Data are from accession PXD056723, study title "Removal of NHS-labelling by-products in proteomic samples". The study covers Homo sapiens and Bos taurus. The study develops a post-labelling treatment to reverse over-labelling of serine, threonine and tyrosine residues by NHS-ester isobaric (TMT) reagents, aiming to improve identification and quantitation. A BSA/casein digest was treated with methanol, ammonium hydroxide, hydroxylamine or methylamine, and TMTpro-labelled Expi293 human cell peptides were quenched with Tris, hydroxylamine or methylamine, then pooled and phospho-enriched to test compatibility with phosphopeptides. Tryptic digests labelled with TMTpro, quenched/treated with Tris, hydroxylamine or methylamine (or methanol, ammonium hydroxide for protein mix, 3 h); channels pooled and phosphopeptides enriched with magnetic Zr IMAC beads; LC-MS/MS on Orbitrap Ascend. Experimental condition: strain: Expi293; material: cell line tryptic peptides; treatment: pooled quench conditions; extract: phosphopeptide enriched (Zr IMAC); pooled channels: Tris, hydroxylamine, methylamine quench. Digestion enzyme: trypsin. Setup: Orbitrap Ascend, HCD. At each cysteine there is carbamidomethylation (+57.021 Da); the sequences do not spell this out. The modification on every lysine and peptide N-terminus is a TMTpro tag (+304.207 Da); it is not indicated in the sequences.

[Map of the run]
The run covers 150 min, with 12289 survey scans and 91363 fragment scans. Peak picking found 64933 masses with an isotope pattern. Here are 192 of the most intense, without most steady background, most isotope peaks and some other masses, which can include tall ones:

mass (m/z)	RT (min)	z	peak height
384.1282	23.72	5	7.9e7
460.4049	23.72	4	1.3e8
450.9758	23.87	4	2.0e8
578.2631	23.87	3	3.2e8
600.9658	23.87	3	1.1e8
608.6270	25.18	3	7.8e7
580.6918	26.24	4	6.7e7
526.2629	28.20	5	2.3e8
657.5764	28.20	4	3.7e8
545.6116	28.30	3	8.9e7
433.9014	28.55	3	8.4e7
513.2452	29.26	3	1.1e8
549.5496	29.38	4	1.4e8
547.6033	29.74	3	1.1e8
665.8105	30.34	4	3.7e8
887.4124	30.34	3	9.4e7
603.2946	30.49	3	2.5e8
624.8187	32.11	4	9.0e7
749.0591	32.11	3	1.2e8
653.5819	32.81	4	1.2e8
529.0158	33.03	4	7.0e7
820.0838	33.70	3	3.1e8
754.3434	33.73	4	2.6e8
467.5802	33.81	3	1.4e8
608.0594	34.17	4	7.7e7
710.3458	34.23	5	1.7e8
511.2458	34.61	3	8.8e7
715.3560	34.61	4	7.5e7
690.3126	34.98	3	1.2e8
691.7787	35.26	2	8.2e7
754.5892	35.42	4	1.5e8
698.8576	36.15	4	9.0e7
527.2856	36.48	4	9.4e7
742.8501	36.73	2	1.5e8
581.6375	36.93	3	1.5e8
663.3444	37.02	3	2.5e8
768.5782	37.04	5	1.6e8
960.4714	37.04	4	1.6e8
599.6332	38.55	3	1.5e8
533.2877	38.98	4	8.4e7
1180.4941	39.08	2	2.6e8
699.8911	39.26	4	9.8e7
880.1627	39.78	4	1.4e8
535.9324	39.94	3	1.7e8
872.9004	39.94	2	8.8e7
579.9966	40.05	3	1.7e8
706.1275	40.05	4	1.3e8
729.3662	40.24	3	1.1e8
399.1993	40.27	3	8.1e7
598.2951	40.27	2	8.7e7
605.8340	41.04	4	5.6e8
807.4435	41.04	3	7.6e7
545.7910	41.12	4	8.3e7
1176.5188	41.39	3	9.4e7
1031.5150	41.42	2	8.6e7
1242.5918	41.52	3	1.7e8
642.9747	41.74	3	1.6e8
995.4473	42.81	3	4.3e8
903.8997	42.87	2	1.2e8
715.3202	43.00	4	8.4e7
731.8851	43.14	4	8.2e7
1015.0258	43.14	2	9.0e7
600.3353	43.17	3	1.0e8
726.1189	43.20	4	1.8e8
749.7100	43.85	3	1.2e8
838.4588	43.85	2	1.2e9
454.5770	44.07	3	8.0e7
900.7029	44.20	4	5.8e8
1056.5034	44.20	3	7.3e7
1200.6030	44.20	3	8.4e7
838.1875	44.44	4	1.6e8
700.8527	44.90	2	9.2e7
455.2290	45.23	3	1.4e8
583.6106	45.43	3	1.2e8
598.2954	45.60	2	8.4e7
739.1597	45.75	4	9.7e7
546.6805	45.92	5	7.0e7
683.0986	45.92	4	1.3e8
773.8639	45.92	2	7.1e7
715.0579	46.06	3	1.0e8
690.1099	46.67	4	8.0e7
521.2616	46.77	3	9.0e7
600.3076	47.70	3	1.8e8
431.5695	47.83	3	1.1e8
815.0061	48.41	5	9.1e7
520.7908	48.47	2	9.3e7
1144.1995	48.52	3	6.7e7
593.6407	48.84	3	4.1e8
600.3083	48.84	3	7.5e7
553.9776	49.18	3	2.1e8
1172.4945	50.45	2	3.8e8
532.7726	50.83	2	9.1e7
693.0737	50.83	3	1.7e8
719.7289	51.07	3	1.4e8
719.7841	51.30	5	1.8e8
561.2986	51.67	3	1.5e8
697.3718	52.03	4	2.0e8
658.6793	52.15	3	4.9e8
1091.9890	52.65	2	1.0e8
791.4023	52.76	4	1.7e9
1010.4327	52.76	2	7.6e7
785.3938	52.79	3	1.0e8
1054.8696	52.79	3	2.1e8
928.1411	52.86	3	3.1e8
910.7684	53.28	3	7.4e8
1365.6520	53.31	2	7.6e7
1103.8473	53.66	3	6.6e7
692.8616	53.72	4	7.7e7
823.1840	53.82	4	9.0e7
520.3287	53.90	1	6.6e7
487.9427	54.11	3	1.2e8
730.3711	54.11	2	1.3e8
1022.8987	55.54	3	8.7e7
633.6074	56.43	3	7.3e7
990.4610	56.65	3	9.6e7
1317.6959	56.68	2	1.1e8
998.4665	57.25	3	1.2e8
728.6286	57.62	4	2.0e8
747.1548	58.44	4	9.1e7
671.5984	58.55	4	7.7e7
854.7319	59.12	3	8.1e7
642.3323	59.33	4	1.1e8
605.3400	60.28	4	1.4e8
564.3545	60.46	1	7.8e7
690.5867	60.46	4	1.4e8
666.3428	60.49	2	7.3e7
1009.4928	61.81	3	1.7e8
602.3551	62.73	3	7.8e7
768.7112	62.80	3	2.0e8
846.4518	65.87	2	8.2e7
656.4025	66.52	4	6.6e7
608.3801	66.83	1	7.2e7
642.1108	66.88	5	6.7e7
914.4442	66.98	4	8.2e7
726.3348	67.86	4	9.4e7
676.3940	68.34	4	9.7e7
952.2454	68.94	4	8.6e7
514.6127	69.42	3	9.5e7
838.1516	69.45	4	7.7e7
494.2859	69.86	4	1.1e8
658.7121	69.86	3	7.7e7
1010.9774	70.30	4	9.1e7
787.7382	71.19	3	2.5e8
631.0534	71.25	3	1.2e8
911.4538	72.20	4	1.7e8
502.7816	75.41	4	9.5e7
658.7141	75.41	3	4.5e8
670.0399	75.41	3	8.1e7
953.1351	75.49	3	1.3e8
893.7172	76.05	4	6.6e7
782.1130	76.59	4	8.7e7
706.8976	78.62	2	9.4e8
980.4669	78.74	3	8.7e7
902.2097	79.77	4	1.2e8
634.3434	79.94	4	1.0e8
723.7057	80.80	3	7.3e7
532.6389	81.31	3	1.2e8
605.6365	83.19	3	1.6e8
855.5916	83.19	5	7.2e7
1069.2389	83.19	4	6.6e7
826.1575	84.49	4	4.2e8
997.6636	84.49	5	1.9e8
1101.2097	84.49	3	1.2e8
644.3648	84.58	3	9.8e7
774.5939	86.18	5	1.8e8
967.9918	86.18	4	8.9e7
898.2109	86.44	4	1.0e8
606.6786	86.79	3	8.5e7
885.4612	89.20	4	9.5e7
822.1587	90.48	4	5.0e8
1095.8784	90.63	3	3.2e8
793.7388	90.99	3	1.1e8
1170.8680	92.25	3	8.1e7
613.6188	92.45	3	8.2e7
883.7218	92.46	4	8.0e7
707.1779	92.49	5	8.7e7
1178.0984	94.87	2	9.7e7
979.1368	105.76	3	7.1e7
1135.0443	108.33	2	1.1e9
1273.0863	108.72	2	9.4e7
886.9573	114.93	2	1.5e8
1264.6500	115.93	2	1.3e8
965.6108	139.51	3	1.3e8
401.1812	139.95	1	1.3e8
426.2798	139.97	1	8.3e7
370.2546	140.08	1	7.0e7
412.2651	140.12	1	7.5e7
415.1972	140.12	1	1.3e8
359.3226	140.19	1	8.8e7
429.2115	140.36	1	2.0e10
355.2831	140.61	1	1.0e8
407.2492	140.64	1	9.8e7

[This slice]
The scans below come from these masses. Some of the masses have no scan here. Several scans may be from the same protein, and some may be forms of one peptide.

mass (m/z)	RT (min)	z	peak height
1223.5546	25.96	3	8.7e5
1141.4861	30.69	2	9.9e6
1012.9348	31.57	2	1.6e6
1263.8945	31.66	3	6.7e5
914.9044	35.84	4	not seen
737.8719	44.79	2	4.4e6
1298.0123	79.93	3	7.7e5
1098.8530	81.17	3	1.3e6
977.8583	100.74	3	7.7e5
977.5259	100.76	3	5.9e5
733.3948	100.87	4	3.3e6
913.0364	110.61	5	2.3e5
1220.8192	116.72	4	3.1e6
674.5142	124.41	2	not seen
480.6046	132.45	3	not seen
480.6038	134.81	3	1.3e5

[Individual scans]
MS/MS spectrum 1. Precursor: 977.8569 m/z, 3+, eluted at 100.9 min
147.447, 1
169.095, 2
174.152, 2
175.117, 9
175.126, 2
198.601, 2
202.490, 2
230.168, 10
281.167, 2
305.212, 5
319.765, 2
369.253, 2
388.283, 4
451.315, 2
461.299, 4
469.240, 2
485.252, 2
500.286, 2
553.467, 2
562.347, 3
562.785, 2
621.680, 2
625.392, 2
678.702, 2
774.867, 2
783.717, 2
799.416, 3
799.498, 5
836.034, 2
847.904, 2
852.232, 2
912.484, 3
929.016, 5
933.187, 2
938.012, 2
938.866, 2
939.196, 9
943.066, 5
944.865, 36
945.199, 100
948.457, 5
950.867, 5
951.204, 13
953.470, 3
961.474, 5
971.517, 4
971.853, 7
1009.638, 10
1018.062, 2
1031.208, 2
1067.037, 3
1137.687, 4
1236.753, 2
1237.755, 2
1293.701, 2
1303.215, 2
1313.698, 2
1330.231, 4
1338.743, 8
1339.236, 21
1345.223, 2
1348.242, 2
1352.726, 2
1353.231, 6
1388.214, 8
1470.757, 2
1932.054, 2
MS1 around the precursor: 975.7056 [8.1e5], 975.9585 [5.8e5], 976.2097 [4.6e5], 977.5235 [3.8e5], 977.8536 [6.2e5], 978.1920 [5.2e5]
Interpretation: SRSES(ph)DSEKVQPLPISTIIR at M+1
How sure: 30%
Not ruled out: SRS(ph)ESDSEKVQPLPISTIIR at M+1, 30%; S(ph)RSESDSEKVQPLPISTIIR at M+1, 25%
Localization is not certain.
Assignments, assuming the first:
y1+	175.12
y7+	799.50
y9+	1009.64
y10+	1137.69
y11+	1236.75
y14++	943.07
b9++	847.90
b11++	961.47
b6-H3PO4+	948.46
b11-H3PO4++	912.48
parent-H3PO4+++	944.87
parent-H2O+++	971.52
parent-NH3+++	971.85
cleaved tag	305.21
parent-H3PO4+++ 13C	945.20
y11+ 13C	1237.76

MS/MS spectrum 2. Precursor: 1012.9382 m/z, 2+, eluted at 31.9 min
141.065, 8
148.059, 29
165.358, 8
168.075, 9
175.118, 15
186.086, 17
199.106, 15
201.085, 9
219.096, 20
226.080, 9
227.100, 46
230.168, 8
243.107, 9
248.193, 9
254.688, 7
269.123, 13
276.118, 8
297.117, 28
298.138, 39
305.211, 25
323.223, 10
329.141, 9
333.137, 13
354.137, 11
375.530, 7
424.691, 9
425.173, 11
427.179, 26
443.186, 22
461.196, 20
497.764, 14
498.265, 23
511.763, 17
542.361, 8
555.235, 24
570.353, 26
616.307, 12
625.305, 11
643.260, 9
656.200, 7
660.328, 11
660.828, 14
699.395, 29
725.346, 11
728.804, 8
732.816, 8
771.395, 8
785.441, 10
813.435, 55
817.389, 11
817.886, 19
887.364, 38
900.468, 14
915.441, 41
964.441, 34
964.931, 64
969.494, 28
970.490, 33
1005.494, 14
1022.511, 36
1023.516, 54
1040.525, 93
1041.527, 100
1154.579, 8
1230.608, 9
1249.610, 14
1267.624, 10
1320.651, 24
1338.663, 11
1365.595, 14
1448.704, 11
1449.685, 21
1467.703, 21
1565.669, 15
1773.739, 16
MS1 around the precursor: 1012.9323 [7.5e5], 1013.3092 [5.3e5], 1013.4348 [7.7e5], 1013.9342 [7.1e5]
Interpretation: PPAENSS(ph)APEAEQGGAE
How sure: 98%
Assignments:
y1+	148.06
y2+	219.10
y3+	276.12
y4+	333.14
y5+	461.20
y9+	887.36
b3+	570.35
b4+	699.40
b5+	813.44
b6+	900.47
y2-H2O+	201.09
y5-H2O+	443.19
y7-H2O+	643.26
b7-H3PO4+	969.49
b8-H3PO4+	1040.53
a3+	542.36
a5+	785.44
int GGA	186.09
int QGG	243.11
int PAE	298.14
int AEQ	329.14
int PEAE	427.18
int PEAEQ	555.24
cleaved tag	305.21
b7-H3PO4+ 13C	970.49
b8-H3PO4+ 13C	1041.53

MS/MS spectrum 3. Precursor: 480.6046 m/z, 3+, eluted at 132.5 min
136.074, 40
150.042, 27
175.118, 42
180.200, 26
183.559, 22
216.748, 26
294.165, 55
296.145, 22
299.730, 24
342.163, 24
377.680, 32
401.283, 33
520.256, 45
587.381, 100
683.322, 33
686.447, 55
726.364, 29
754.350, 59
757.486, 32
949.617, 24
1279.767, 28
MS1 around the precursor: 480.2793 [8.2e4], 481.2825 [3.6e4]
Interpretation: SCMAATLRII
How sure: 65%
Assignments:
y3+	401.28
y6+	686.45
y7+	757.49
b3+	683.32
b4+	754.35

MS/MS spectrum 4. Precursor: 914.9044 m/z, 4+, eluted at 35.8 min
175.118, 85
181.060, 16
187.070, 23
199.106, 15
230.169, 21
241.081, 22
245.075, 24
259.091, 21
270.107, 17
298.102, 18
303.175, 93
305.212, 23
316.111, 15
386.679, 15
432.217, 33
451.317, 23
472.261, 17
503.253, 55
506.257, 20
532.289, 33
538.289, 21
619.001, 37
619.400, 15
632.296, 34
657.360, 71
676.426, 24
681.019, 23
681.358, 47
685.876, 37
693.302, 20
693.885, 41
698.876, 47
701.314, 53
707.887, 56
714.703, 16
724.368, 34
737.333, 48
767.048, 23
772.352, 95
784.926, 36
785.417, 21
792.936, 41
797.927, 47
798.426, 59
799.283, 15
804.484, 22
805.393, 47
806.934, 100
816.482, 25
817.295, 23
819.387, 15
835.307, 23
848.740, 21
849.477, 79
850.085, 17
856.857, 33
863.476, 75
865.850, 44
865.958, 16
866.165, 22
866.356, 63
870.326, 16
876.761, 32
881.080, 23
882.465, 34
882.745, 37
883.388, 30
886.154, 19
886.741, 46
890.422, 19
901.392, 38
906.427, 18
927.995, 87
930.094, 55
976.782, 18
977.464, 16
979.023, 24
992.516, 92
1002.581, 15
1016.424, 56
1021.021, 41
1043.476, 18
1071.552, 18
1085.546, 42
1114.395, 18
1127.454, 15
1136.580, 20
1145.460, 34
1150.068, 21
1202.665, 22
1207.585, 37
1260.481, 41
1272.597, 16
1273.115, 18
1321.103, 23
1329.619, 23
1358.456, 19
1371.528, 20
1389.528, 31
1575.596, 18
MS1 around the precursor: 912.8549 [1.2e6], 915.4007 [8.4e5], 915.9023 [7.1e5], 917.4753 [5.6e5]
Interpretation: RRPGASPTGETPTIEEGEEDEDEAS(ph)EAEGAR
How sure: 99%
Assignments:
y1+	175.12
y3+	303.18
y4+	432.22
y5+	503.25
y6+	632.30
y7+	799.28
y8+	870.33
y10+	1114.40
y12+	1358.46
b10++	657.36
b11++	707.89
b11+++	472.26
b13++	806.93
b13+++	538.29
b14++	863.48
b15++	928.00
b15+++	619.00
b16++	992.52
b17++	1021.02
b17+++	681.02
b18++	1085.55
b19++	1150.07
b19+++	767.05
b20++	1207.59
b20+++	805.39
b22++	1329.62
b22+++	886.74
y7-H3PO4+	701.31
y8-H3PO4+	772.35
y8-H3PO4++	386.68
y9-H3PO4+	901.39
y10-H3PO4+	1016.42
y11-H3PO4+	1145.46
y12-H3PO4+	1260.48
y13-H3PO4+	1389.53
y15-H3PO4+	1575.60
b11-H2O++	698.88
b13-H2O++	797.93
b13-NH3++	798.43
b22-NH3++	1321.10
int GE	187.07
int PT	199.11
int EE-H2O	241.08
int ED	245.08
int EE	259.09
int EEG-H2O	298.10
int EEG	316.11
cleaved tag	305.21
b17+++ 13C	681.36

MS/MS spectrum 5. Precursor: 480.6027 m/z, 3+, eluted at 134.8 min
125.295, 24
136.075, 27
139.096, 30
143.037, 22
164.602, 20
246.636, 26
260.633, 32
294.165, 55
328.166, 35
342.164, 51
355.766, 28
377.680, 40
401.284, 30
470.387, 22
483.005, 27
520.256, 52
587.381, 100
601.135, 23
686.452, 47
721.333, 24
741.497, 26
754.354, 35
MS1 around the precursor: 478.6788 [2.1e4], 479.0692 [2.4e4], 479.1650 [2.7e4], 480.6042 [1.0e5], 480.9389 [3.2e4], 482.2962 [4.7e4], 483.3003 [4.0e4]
Interpretation: SCMAATLRII
How sure: 55%
Assignments:
y3+	401.28
y6+	686.45
b4+	754.35

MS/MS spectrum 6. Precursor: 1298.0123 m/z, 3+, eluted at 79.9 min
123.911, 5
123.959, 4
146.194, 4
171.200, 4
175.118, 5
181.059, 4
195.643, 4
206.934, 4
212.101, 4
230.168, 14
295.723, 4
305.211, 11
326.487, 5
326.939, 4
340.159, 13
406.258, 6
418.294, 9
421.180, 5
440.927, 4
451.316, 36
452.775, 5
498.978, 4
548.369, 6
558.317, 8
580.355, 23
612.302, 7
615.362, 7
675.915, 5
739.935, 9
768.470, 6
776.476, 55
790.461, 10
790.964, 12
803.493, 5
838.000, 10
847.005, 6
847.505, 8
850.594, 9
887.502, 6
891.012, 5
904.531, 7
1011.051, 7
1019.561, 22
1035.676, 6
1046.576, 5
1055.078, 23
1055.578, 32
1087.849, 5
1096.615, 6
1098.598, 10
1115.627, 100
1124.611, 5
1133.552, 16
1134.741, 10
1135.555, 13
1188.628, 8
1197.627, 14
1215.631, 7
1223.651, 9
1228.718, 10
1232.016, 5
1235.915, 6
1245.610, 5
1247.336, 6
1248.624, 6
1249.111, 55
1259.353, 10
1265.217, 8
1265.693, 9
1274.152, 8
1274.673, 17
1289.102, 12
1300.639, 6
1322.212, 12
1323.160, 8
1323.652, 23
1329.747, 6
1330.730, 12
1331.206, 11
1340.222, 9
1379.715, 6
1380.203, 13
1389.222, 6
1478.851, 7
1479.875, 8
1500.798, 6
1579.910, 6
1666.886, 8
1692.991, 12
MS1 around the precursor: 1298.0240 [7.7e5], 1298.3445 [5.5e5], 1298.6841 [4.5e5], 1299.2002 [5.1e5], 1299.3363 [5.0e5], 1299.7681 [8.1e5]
Interpretation: LKGQVSQETLSEEAS(ph)SQATLPNQPVEK at M+1
How sure: 60%
Not ruled out: LKGQVSQETLSEEASS(ph)QATLPNQPVEK at M+1, 25%; LKGQVSQETLSEEASS(ph)Q(deam)ATLPNQPVEK, 10%
Assignments, assuming the first:
y1+	451.32
y2+	580.36
y4+	776.48
y5+	904.53
y5++	452.78
y7+	1115.63
y7++	558.32
y8+	1228.72
y9+	1329.75
b1+	418.29
b2+	850.59
b4+	1035.68
b5+	1134.74
b8+	1478.85
b8++	739.94
b9+	1579.91
b9++	790.46
b10+	1692.99
b10++	847.01
b13++	1019.56
b14++	1055.08
y5-NH3+	887.50
y7-NH3+	1098.60
b10-H2O++	838.00
b13-NH3++	1011.05
b14-NH3++	1046.58
b19-H2O++	1323.16
b19-NH3++	1323.65
b20-H2O++	1379.72
b20-NH3++	1380.20
int PN	212.10
int PNQ	340.16
cleaved tag	305.21
b9++ 13C	790.96
b10++ 13C	847.51
b14++ 13C	1055.58

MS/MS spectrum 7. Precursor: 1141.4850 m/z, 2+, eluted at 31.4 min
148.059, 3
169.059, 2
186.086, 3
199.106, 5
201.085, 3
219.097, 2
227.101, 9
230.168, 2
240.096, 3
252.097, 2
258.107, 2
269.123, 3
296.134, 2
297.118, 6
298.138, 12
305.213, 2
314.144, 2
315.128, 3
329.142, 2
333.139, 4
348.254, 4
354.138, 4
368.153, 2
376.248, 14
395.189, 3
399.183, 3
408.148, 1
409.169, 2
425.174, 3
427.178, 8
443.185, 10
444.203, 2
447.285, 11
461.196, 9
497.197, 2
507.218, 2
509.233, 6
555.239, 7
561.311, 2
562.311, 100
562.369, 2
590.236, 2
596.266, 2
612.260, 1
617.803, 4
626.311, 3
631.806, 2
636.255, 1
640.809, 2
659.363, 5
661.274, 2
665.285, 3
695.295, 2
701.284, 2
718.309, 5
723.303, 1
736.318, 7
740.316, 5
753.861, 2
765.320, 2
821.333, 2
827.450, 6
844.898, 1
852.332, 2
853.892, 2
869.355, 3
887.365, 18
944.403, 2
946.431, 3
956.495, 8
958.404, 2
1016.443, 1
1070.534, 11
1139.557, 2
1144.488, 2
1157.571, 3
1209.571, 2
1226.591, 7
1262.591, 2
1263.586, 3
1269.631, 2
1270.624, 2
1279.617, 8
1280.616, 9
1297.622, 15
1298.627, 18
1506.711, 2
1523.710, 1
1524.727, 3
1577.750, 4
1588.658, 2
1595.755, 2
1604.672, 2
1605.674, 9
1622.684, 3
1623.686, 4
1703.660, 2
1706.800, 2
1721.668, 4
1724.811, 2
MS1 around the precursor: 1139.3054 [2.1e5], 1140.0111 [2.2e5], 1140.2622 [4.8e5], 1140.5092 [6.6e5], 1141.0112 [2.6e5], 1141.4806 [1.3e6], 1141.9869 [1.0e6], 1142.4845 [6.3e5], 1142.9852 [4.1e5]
Against scan 2, the neutral mass is about 257.09 Da heavier. Shared peaks include that scan's y1+, y2+, y4+, y5+ and y9+. Moved by the same mass: scan 2's b3+ to 827.45 (b6+ here), b4+ to 956.50 (b7+ here), b5+ to 1070.53 (b8+ here), b6+ to 1157.57 (b9+ here).
Interpretation: AADPPAENSS(ph)APEAEQGGAE
How sure: 90%
Not ruled out: AADPPAENS(ph)SAPEAEQGGAE, 5%
Localization is not certain.
Assignments, assuming the first:
y1+	148.06
y2+	219.10
y4+	333.14
y5+	461.20
y6+	590.24
y7+	661.27
y9+	887.37
y10+	958.40
b1+	376.25
b2+	447.29
b3+	562.31
b4+	659.36
b6+	827.45
b7+	956.50
b8+	1070.53
b9+	1157.57
y2-H2O+	201.09
y3-H2O+	258.11
y4-H2O+	315.13
y5-H2O+	443.19
y9-H2O+	869.36
y17-H3PO4+	1622.68
b9-H2O+	1139.56
b10-H3PO4+	1226.59
b11-H3PO4+	1297.62
b13-H3PO4+	1523.71
b13-NH3+	1604.67
a1+	348.25
int QG	186.09
int PE-CO	199.11
int PE	227.10
int PAE	298.14
int QGGA	314.14
int AEQ	329.14
int PPAE	395.19
int PEAE	427.18
int PPAEN	509.23
int PEAEQ	555.24
int PPAENS	596.27
int PEAEQG	612.26
cleaved tag	305.21
b11-H3PO4+ 13C	1298.63
y17-H3PO4+ 13C	1623.69

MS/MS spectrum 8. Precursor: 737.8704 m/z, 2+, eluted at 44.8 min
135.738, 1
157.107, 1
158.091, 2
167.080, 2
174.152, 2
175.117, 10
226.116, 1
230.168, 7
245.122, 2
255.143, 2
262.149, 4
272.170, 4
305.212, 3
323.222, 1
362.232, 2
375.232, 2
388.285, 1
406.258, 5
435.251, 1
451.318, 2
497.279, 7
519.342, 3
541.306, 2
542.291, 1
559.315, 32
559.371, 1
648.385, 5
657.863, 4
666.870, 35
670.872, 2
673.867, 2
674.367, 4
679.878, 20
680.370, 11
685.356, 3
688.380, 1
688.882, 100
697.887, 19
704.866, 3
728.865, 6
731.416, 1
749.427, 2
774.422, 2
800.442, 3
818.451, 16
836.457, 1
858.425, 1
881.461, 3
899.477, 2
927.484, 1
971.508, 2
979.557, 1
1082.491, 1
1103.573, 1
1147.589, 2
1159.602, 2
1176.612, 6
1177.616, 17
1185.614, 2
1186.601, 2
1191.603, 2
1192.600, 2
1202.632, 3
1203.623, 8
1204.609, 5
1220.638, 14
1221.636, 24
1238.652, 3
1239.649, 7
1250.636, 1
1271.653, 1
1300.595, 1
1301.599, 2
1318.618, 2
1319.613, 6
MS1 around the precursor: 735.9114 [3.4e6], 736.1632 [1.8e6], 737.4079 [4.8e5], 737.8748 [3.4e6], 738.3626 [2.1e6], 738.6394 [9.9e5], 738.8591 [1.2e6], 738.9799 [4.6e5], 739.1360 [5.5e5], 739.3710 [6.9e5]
Interpretation: TIETS(ph)PSLSR
How sure: 98%
Assignments:
y1+	175.12
y2+	262.15
y3+	375.23
y5+	559.32
b1+	406.26
b2+	519.34
b3+	648.39
b4+	749.43
y1-H2O+	157.11
y1-NH3+	158.09
y2-NH3+	245.12
y5-H2O+	541.31
y5-NH3+	542.29
y8-H3PO4+	858.43
y9-H3PO4+	971.51
b4-H2O+	731.42
b5-H3PO4+	818.45
b7-H2O+	1082.49
parent-H3PO4++	688.88
parent-H2O++	728.87
cleaved tag	305.21

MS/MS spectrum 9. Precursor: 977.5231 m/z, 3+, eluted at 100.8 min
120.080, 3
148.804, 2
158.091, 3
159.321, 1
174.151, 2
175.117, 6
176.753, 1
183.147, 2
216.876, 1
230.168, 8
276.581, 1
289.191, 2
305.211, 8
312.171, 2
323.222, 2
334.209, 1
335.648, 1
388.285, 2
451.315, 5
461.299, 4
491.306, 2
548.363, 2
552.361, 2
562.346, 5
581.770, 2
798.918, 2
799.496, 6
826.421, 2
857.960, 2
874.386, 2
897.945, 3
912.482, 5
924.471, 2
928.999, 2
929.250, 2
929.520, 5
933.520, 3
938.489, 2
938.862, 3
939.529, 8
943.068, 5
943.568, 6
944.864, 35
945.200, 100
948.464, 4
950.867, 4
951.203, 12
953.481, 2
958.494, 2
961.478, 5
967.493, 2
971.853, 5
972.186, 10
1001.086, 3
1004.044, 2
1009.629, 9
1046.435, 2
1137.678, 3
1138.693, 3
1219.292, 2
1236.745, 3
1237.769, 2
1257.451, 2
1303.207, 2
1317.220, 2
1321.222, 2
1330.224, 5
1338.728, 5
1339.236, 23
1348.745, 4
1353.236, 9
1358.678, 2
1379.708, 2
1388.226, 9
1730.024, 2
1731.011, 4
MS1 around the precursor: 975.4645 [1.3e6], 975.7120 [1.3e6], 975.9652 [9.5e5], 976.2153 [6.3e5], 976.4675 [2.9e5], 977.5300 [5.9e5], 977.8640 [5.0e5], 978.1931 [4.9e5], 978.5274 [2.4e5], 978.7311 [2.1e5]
Interpretation: SRS(ph)ESDSEKVQPLPISTIIR
How sure: 30%
Not ruled out: S(ph)RSESDSEKVQPLPISTIIR, 30%; SRSES(ph)DSEKVQPLPISTIIR, 30%
Localization is not certain.
Assignments, assuming the first:
y1+	175.12
y7+	799.50
y9+	1009.63
y10+	1137.68
y11+	1236.75
y14++	943.07
b6+	1046.44
b11++	961.48
y1-NH3+	158.09
b6-H3PO4+	948.46
b9-H3PO4++	798.92
b11-H3PO4++	912.48
parent-H3PO4+++	944.86
parent-NH3+++	971.85
cleaved tag	305.21
y14++ 13C	943.57
parent-H3PO4+++ 13C	945.20
parent-NH3+++ 13C	972.19

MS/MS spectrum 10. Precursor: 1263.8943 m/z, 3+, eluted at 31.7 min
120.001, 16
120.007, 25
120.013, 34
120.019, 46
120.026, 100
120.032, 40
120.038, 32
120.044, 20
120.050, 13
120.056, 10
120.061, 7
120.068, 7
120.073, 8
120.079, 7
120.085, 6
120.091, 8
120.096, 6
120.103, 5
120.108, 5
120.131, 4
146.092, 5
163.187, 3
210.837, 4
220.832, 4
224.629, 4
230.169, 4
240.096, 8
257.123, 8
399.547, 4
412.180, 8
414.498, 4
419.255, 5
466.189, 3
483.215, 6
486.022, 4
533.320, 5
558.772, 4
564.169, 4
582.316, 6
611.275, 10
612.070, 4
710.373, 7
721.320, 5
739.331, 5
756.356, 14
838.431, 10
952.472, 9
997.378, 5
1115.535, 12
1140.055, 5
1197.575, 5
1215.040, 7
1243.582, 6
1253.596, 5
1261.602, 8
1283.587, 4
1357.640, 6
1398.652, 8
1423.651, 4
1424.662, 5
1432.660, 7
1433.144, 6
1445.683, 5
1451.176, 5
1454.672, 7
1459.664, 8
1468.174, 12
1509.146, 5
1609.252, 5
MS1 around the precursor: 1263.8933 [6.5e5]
Interpretation: NYQQNYQNSESGEKNEGSES(ph)APEGQAQQ
How sure: 45%
Not ruled out: NYQQNYQNSESGEKNEGS(ph)ESAPEGQAQQ, 40%
Localization is not certain.
Assignments, assuming the first:
b1+	419.26
b2+	582.32
b3+	710.37
b4+	838.43
b5+	952.47
b6+	1115.54
b7+	1243.58
b8+	1357.64
b14++	1140.06
b16++	1261.60
y2-H2O+	257.12
y7-H2O+	739.33
b20-H3PO4++	1432.66
b21-H3PO4++	1468.17

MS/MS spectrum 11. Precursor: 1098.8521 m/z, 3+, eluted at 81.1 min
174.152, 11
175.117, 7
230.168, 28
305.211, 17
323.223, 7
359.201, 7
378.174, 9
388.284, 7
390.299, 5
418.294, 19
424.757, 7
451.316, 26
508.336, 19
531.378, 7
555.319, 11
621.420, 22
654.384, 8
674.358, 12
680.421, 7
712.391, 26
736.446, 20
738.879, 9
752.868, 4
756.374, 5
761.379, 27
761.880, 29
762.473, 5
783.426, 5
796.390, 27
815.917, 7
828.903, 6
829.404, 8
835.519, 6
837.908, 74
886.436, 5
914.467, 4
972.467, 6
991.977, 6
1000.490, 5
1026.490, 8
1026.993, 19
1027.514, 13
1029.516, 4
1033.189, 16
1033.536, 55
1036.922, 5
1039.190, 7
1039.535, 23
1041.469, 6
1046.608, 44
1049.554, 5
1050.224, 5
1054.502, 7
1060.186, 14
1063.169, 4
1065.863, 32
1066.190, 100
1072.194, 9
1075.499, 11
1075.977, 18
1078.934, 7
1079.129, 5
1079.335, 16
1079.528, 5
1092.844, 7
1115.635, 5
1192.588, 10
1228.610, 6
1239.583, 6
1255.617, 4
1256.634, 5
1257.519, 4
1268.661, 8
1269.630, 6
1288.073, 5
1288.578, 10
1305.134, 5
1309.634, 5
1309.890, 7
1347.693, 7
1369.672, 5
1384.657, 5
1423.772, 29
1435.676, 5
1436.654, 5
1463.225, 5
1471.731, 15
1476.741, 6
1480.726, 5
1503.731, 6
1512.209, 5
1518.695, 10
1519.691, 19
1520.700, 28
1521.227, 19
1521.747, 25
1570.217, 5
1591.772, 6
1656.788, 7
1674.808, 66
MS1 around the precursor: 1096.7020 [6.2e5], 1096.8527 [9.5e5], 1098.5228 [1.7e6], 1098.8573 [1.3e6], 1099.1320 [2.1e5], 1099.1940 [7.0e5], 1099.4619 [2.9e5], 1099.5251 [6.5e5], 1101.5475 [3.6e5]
Interpretation: none found

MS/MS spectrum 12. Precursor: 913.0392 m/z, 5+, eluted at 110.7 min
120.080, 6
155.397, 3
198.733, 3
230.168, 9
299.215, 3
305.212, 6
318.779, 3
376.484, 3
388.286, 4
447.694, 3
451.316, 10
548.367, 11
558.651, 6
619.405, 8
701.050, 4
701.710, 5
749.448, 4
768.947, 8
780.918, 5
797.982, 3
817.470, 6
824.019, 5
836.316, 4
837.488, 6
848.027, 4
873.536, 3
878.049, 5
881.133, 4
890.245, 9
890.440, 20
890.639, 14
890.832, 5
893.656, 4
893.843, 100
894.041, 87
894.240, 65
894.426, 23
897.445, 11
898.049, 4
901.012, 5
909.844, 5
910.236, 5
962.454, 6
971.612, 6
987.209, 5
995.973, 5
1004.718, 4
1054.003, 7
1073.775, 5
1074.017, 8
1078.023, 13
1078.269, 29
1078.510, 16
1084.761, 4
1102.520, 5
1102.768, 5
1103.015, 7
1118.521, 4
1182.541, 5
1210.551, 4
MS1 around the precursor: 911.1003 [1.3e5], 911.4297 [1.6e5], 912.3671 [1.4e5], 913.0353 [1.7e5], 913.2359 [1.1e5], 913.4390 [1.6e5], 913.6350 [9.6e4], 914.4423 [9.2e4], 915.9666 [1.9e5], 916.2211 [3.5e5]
Interpretation: GNILDMVLREDGEDENEEGTAS(ph)EHGGQNKEPAK
How sure: 60%
Not ruled out: GNILDMVLREDGEDENEEGT(ph)ASEHGGQNKEPAK, 20%
Localization is not certain.
Assignments, assuming the first:
y1+	451.32
y3+	619.41
y9++	768.95
y10++	837.49
y10+++	558.65
b5+	817.47
b11++	780.92
b15++	995.97
b19++	1210.55
cleaved tag	305.21

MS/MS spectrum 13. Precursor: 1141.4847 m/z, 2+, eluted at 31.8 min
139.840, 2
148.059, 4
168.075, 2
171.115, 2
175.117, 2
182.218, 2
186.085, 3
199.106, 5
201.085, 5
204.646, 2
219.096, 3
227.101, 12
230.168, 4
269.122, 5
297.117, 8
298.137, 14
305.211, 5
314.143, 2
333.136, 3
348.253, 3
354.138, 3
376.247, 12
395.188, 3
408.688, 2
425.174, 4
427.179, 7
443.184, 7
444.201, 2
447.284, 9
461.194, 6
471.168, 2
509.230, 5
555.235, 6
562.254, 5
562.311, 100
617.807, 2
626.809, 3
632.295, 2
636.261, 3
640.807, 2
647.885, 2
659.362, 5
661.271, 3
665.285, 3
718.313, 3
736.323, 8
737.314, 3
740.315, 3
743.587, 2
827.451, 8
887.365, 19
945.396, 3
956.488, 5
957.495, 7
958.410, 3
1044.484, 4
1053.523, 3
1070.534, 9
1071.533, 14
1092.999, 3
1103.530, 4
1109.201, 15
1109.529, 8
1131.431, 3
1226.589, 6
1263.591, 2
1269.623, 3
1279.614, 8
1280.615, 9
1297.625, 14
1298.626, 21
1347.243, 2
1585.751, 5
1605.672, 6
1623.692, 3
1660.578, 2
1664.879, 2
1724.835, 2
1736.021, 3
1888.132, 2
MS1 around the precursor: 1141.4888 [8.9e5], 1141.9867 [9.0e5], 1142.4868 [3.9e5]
Same precursor as scan 7 and at about the same time. Shared peaks include scan 7's b8+, y1+, y2+, y4+, y5+, y7+, y9+ and y10+.
Interpretation: AADPPAENSS(ph)APEAEQGGAE
How sure: 50%
Not ruled out: AADPPAENS(ph)SAPEAEQGGAE, 45%
Localization is not certain.
Assignments, assuming the first:
y1+	148.06
y2+	219.10
y4+	333.14
y5+	461.19
y7+	661.27
y9+	887.37
y10+	958.41
b1+	376.25
b2+	447.28
b3+	562.31
b4+	659.36
b6+	827.45
b7+	956.49
b8+	1070.53
y2-H2O+	201.09
y5-H2O+	443.18
b10-H3PO4+	1226.59
b11-H3PO4+	1297.63
a1+	348.25
int QG	186.09
int PE-CO	199.11
int PE	227.10
int PAE	298.14
int QGGA	314.14
int PPAE	395.19
int PEAE	427.18
int PPAEN	509.23
int PEAEQ	555.24
cleaved tag	305.21
b11-H3PO4+ 13C	1298.63

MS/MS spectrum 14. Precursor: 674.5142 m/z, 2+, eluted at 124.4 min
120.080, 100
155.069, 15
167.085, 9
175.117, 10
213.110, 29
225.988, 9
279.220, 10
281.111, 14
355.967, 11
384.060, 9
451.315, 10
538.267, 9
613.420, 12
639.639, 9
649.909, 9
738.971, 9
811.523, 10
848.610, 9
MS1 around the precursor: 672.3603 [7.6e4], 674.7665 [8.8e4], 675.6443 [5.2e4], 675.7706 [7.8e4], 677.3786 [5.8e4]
Interpretation: no reliable match

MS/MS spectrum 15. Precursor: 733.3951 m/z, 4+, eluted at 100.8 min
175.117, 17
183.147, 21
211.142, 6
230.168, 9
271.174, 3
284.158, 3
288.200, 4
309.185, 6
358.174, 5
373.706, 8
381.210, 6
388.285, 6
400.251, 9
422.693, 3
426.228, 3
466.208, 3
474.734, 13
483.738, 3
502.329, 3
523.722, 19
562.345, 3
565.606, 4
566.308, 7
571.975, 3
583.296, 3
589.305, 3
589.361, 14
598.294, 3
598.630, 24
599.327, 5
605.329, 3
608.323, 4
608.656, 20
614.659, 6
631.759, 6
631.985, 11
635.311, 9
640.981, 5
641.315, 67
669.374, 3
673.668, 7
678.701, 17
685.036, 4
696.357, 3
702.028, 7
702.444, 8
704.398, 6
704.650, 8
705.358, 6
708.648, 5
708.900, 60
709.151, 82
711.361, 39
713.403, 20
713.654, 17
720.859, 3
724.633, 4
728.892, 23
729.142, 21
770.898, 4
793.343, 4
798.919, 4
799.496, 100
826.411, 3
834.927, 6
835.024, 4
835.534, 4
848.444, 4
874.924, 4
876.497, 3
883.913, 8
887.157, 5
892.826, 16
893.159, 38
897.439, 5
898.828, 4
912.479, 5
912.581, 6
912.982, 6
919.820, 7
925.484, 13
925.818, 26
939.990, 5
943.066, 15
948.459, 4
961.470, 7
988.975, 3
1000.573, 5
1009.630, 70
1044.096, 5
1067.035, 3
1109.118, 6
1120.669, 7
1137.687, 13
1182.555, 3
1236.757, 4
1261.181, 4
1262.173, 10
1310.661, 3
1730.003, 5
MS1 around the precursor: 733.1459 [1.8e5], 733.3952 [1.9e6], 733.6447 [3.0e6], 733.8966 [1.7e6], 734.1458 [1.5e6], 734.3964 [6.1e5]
Interpretation: S(ph)RSESDSEKVQPLPISTIIR
How sure: 60%
Not ruled out: SRS(ph)ESDSEKVQPLPISTIIR, 35%
Localization is not certain.
Assignments, assuming the first:
y1+	175.12
y2+	288.20
y4+	502.33
y5+	589.36
y6+	702.44
y7+	799.50
y7++	400.25
y8+	912.58
y9+	1009.63
y10+	1137.69
y11+	1236.76
y12++	835.02
y14++	943.07
y15++	1000.57
y16++	1044.10
b3++	358.17
b4++	422.69
b5++	466.21
b6++	523.72
b8++	631.76
b9+++	565.61
b10++	897.44
b10+++	598.63
b11++	961.47
b11+++	641.32
b12+++	673.67
b13+++	711.36
y2-NH3+	271.17
y10-NH3+	1120.67
b3-H3PO4++	309.19
b4-H3PO4++	373.71
b6-H3PO4+	948.46
b6-H3PO4++	474.73
b9-H3PO4++	798.92
b11-H3PO4++	912.48
parent-H3PO4++++	708.90
parent-H2O++++	728.89
parent-NH3++++	729.14
int PL-CO	183.15
int PL	211.14
int EK	562.35
parent-H3PO4++++ 13C	709.15
b11-H3PO4++ 13C	912.98

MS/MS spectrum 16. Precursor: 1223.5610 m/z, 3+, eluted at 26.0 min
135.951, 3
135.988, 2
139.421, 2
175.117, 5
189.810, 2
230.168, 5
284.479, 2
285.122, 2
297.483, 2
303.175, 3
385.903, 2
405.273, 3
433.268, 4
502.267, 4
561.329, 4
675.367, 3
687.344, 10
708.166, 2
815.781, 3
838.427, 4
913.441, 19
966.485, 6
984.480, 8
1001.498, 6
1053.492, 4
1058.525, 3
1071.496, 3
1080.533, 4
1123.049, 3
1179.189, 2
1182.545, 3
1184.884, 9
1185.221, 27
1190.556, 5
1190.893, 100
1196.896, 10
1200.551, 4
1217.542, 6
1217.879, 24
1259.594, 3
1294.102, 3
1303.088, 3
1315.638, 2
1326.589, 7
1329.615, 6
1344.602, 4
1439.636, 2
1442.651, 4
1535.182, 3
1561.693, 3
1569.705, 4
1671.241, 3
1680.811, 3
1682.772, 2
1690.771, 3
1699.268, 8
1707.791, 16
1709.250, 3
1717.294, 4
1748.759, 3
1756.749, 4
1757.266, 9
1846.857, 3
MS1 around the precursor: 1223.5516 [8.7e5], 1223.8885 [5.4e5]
Interpretation: QQNYQNSESGEKNEGS(ph)ESAPEGQAQQR
How sure: 60%
Not ruled out: QQNYQNSESGEKNEGSES(ph)APEGQAQQR, 35%
Localization is not certain.
Assignments, assuming the first:
y1+	175.12
y2+	303.18
y4+	502.27
y6+	687.34
y8+	913.44
y9+	984.48
y10+	1071.50
y11+	1200.55
b1+	433.27
b2+	561.33
b3+	675.37
b4+	838.43
b5+	966.49
b6+	1080.53
b11+	1569.71
b12++	1001.50
b13++	1058.53
b14++	1123.05
y10-H2O+	1053.49
y11-H2O+	1182.55
y13-H3PO4+	1326.59
y22-H3PO4++	1303.09
b18-H3PO4++	1294.10
b19-H3PO4++	1329.62
b21-H3PO4++	1442.65
b23-H3PO4++	1535.18
a1+	405.27
parent-H3PO4+++	1190.89
parent-H2O+++	1217.54
parent-NH3+++	1217.88

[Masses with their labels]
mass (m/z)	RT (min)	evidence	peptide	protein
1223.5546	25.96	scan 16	QQNYQNSESGEKNEGS(ph)ESAPEGQAQQR (site uncertain)	YBX1
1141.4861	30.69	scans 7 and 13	AADPPAENSS(ph)APEAEQGGAE (site uncertain)	YBX1
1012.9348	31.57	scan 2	PPAENSS(ph)APEAEQGGAE	YBX1
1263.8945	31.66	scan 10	NYQQNYQNSESGEKNEGSES(ph)APEGQAQQ (site uncertain)	YBX1
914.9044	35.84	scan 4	RRPGASPTGETPTIEEGEEDEDEAS(ph)EAEGAR	SLC4A2
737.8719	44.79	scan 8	TIETS(ph)PSLSR	FANCI
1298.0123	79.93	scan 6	LKGQVSQETLSEEAS(ph)SQATLPNQPVEK at M+1 (modification uncertain)	FANCI
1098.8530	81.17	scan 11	not assigned	-
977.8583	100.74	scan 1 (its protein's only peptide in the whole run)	SRSES(ph)DSEKVQPLPISTIIR at M+1 (site uncertain)	MSL2 (rests on one peptide)
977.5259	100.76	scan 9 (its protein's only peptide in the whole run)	SRS(ph)ESDSEKVQPLPISTIIR (site uncertain)	MSL2 (rests on one peptide)
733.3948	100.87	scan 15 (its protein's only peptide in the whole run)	S(ph)RSESDSEKVQPLPISTIIR (site uncertain)	MSL2 (rests on one peptide)
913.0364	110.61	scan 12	GNILDMVLREDGEDENEEGTAS(ph)EHGGQNKEPAK (uncertain)	FANCI, if the peptide is right
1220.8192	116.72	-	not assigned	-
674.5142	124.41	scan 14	not assigned	-
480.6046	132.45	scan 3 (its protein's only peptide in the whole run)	SCMAATLRII (uncertain)	NXF1, if the peptide is right (rests on one peptide)
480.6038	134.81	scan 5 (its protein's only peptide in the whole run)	SCMAATLRII (uncertain)	NXF1, if the peptide is right (rests on one peptide)

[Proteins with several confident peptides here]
- Scans 2, 7, 10, 13 and 16: 4 peptides of Y-box-binding protein 1 (YBX1, P67809). These scans cover residues 157-185 and 305-324 of its 324 residues.
- Scans 6 and 8: 2 peptides of Fanconi anemia group I protein (FANCI, Q9NVI1). These scans cover residues 403-412 and 1106-1132 of its 1328 residues. Scan 12 may belong here too.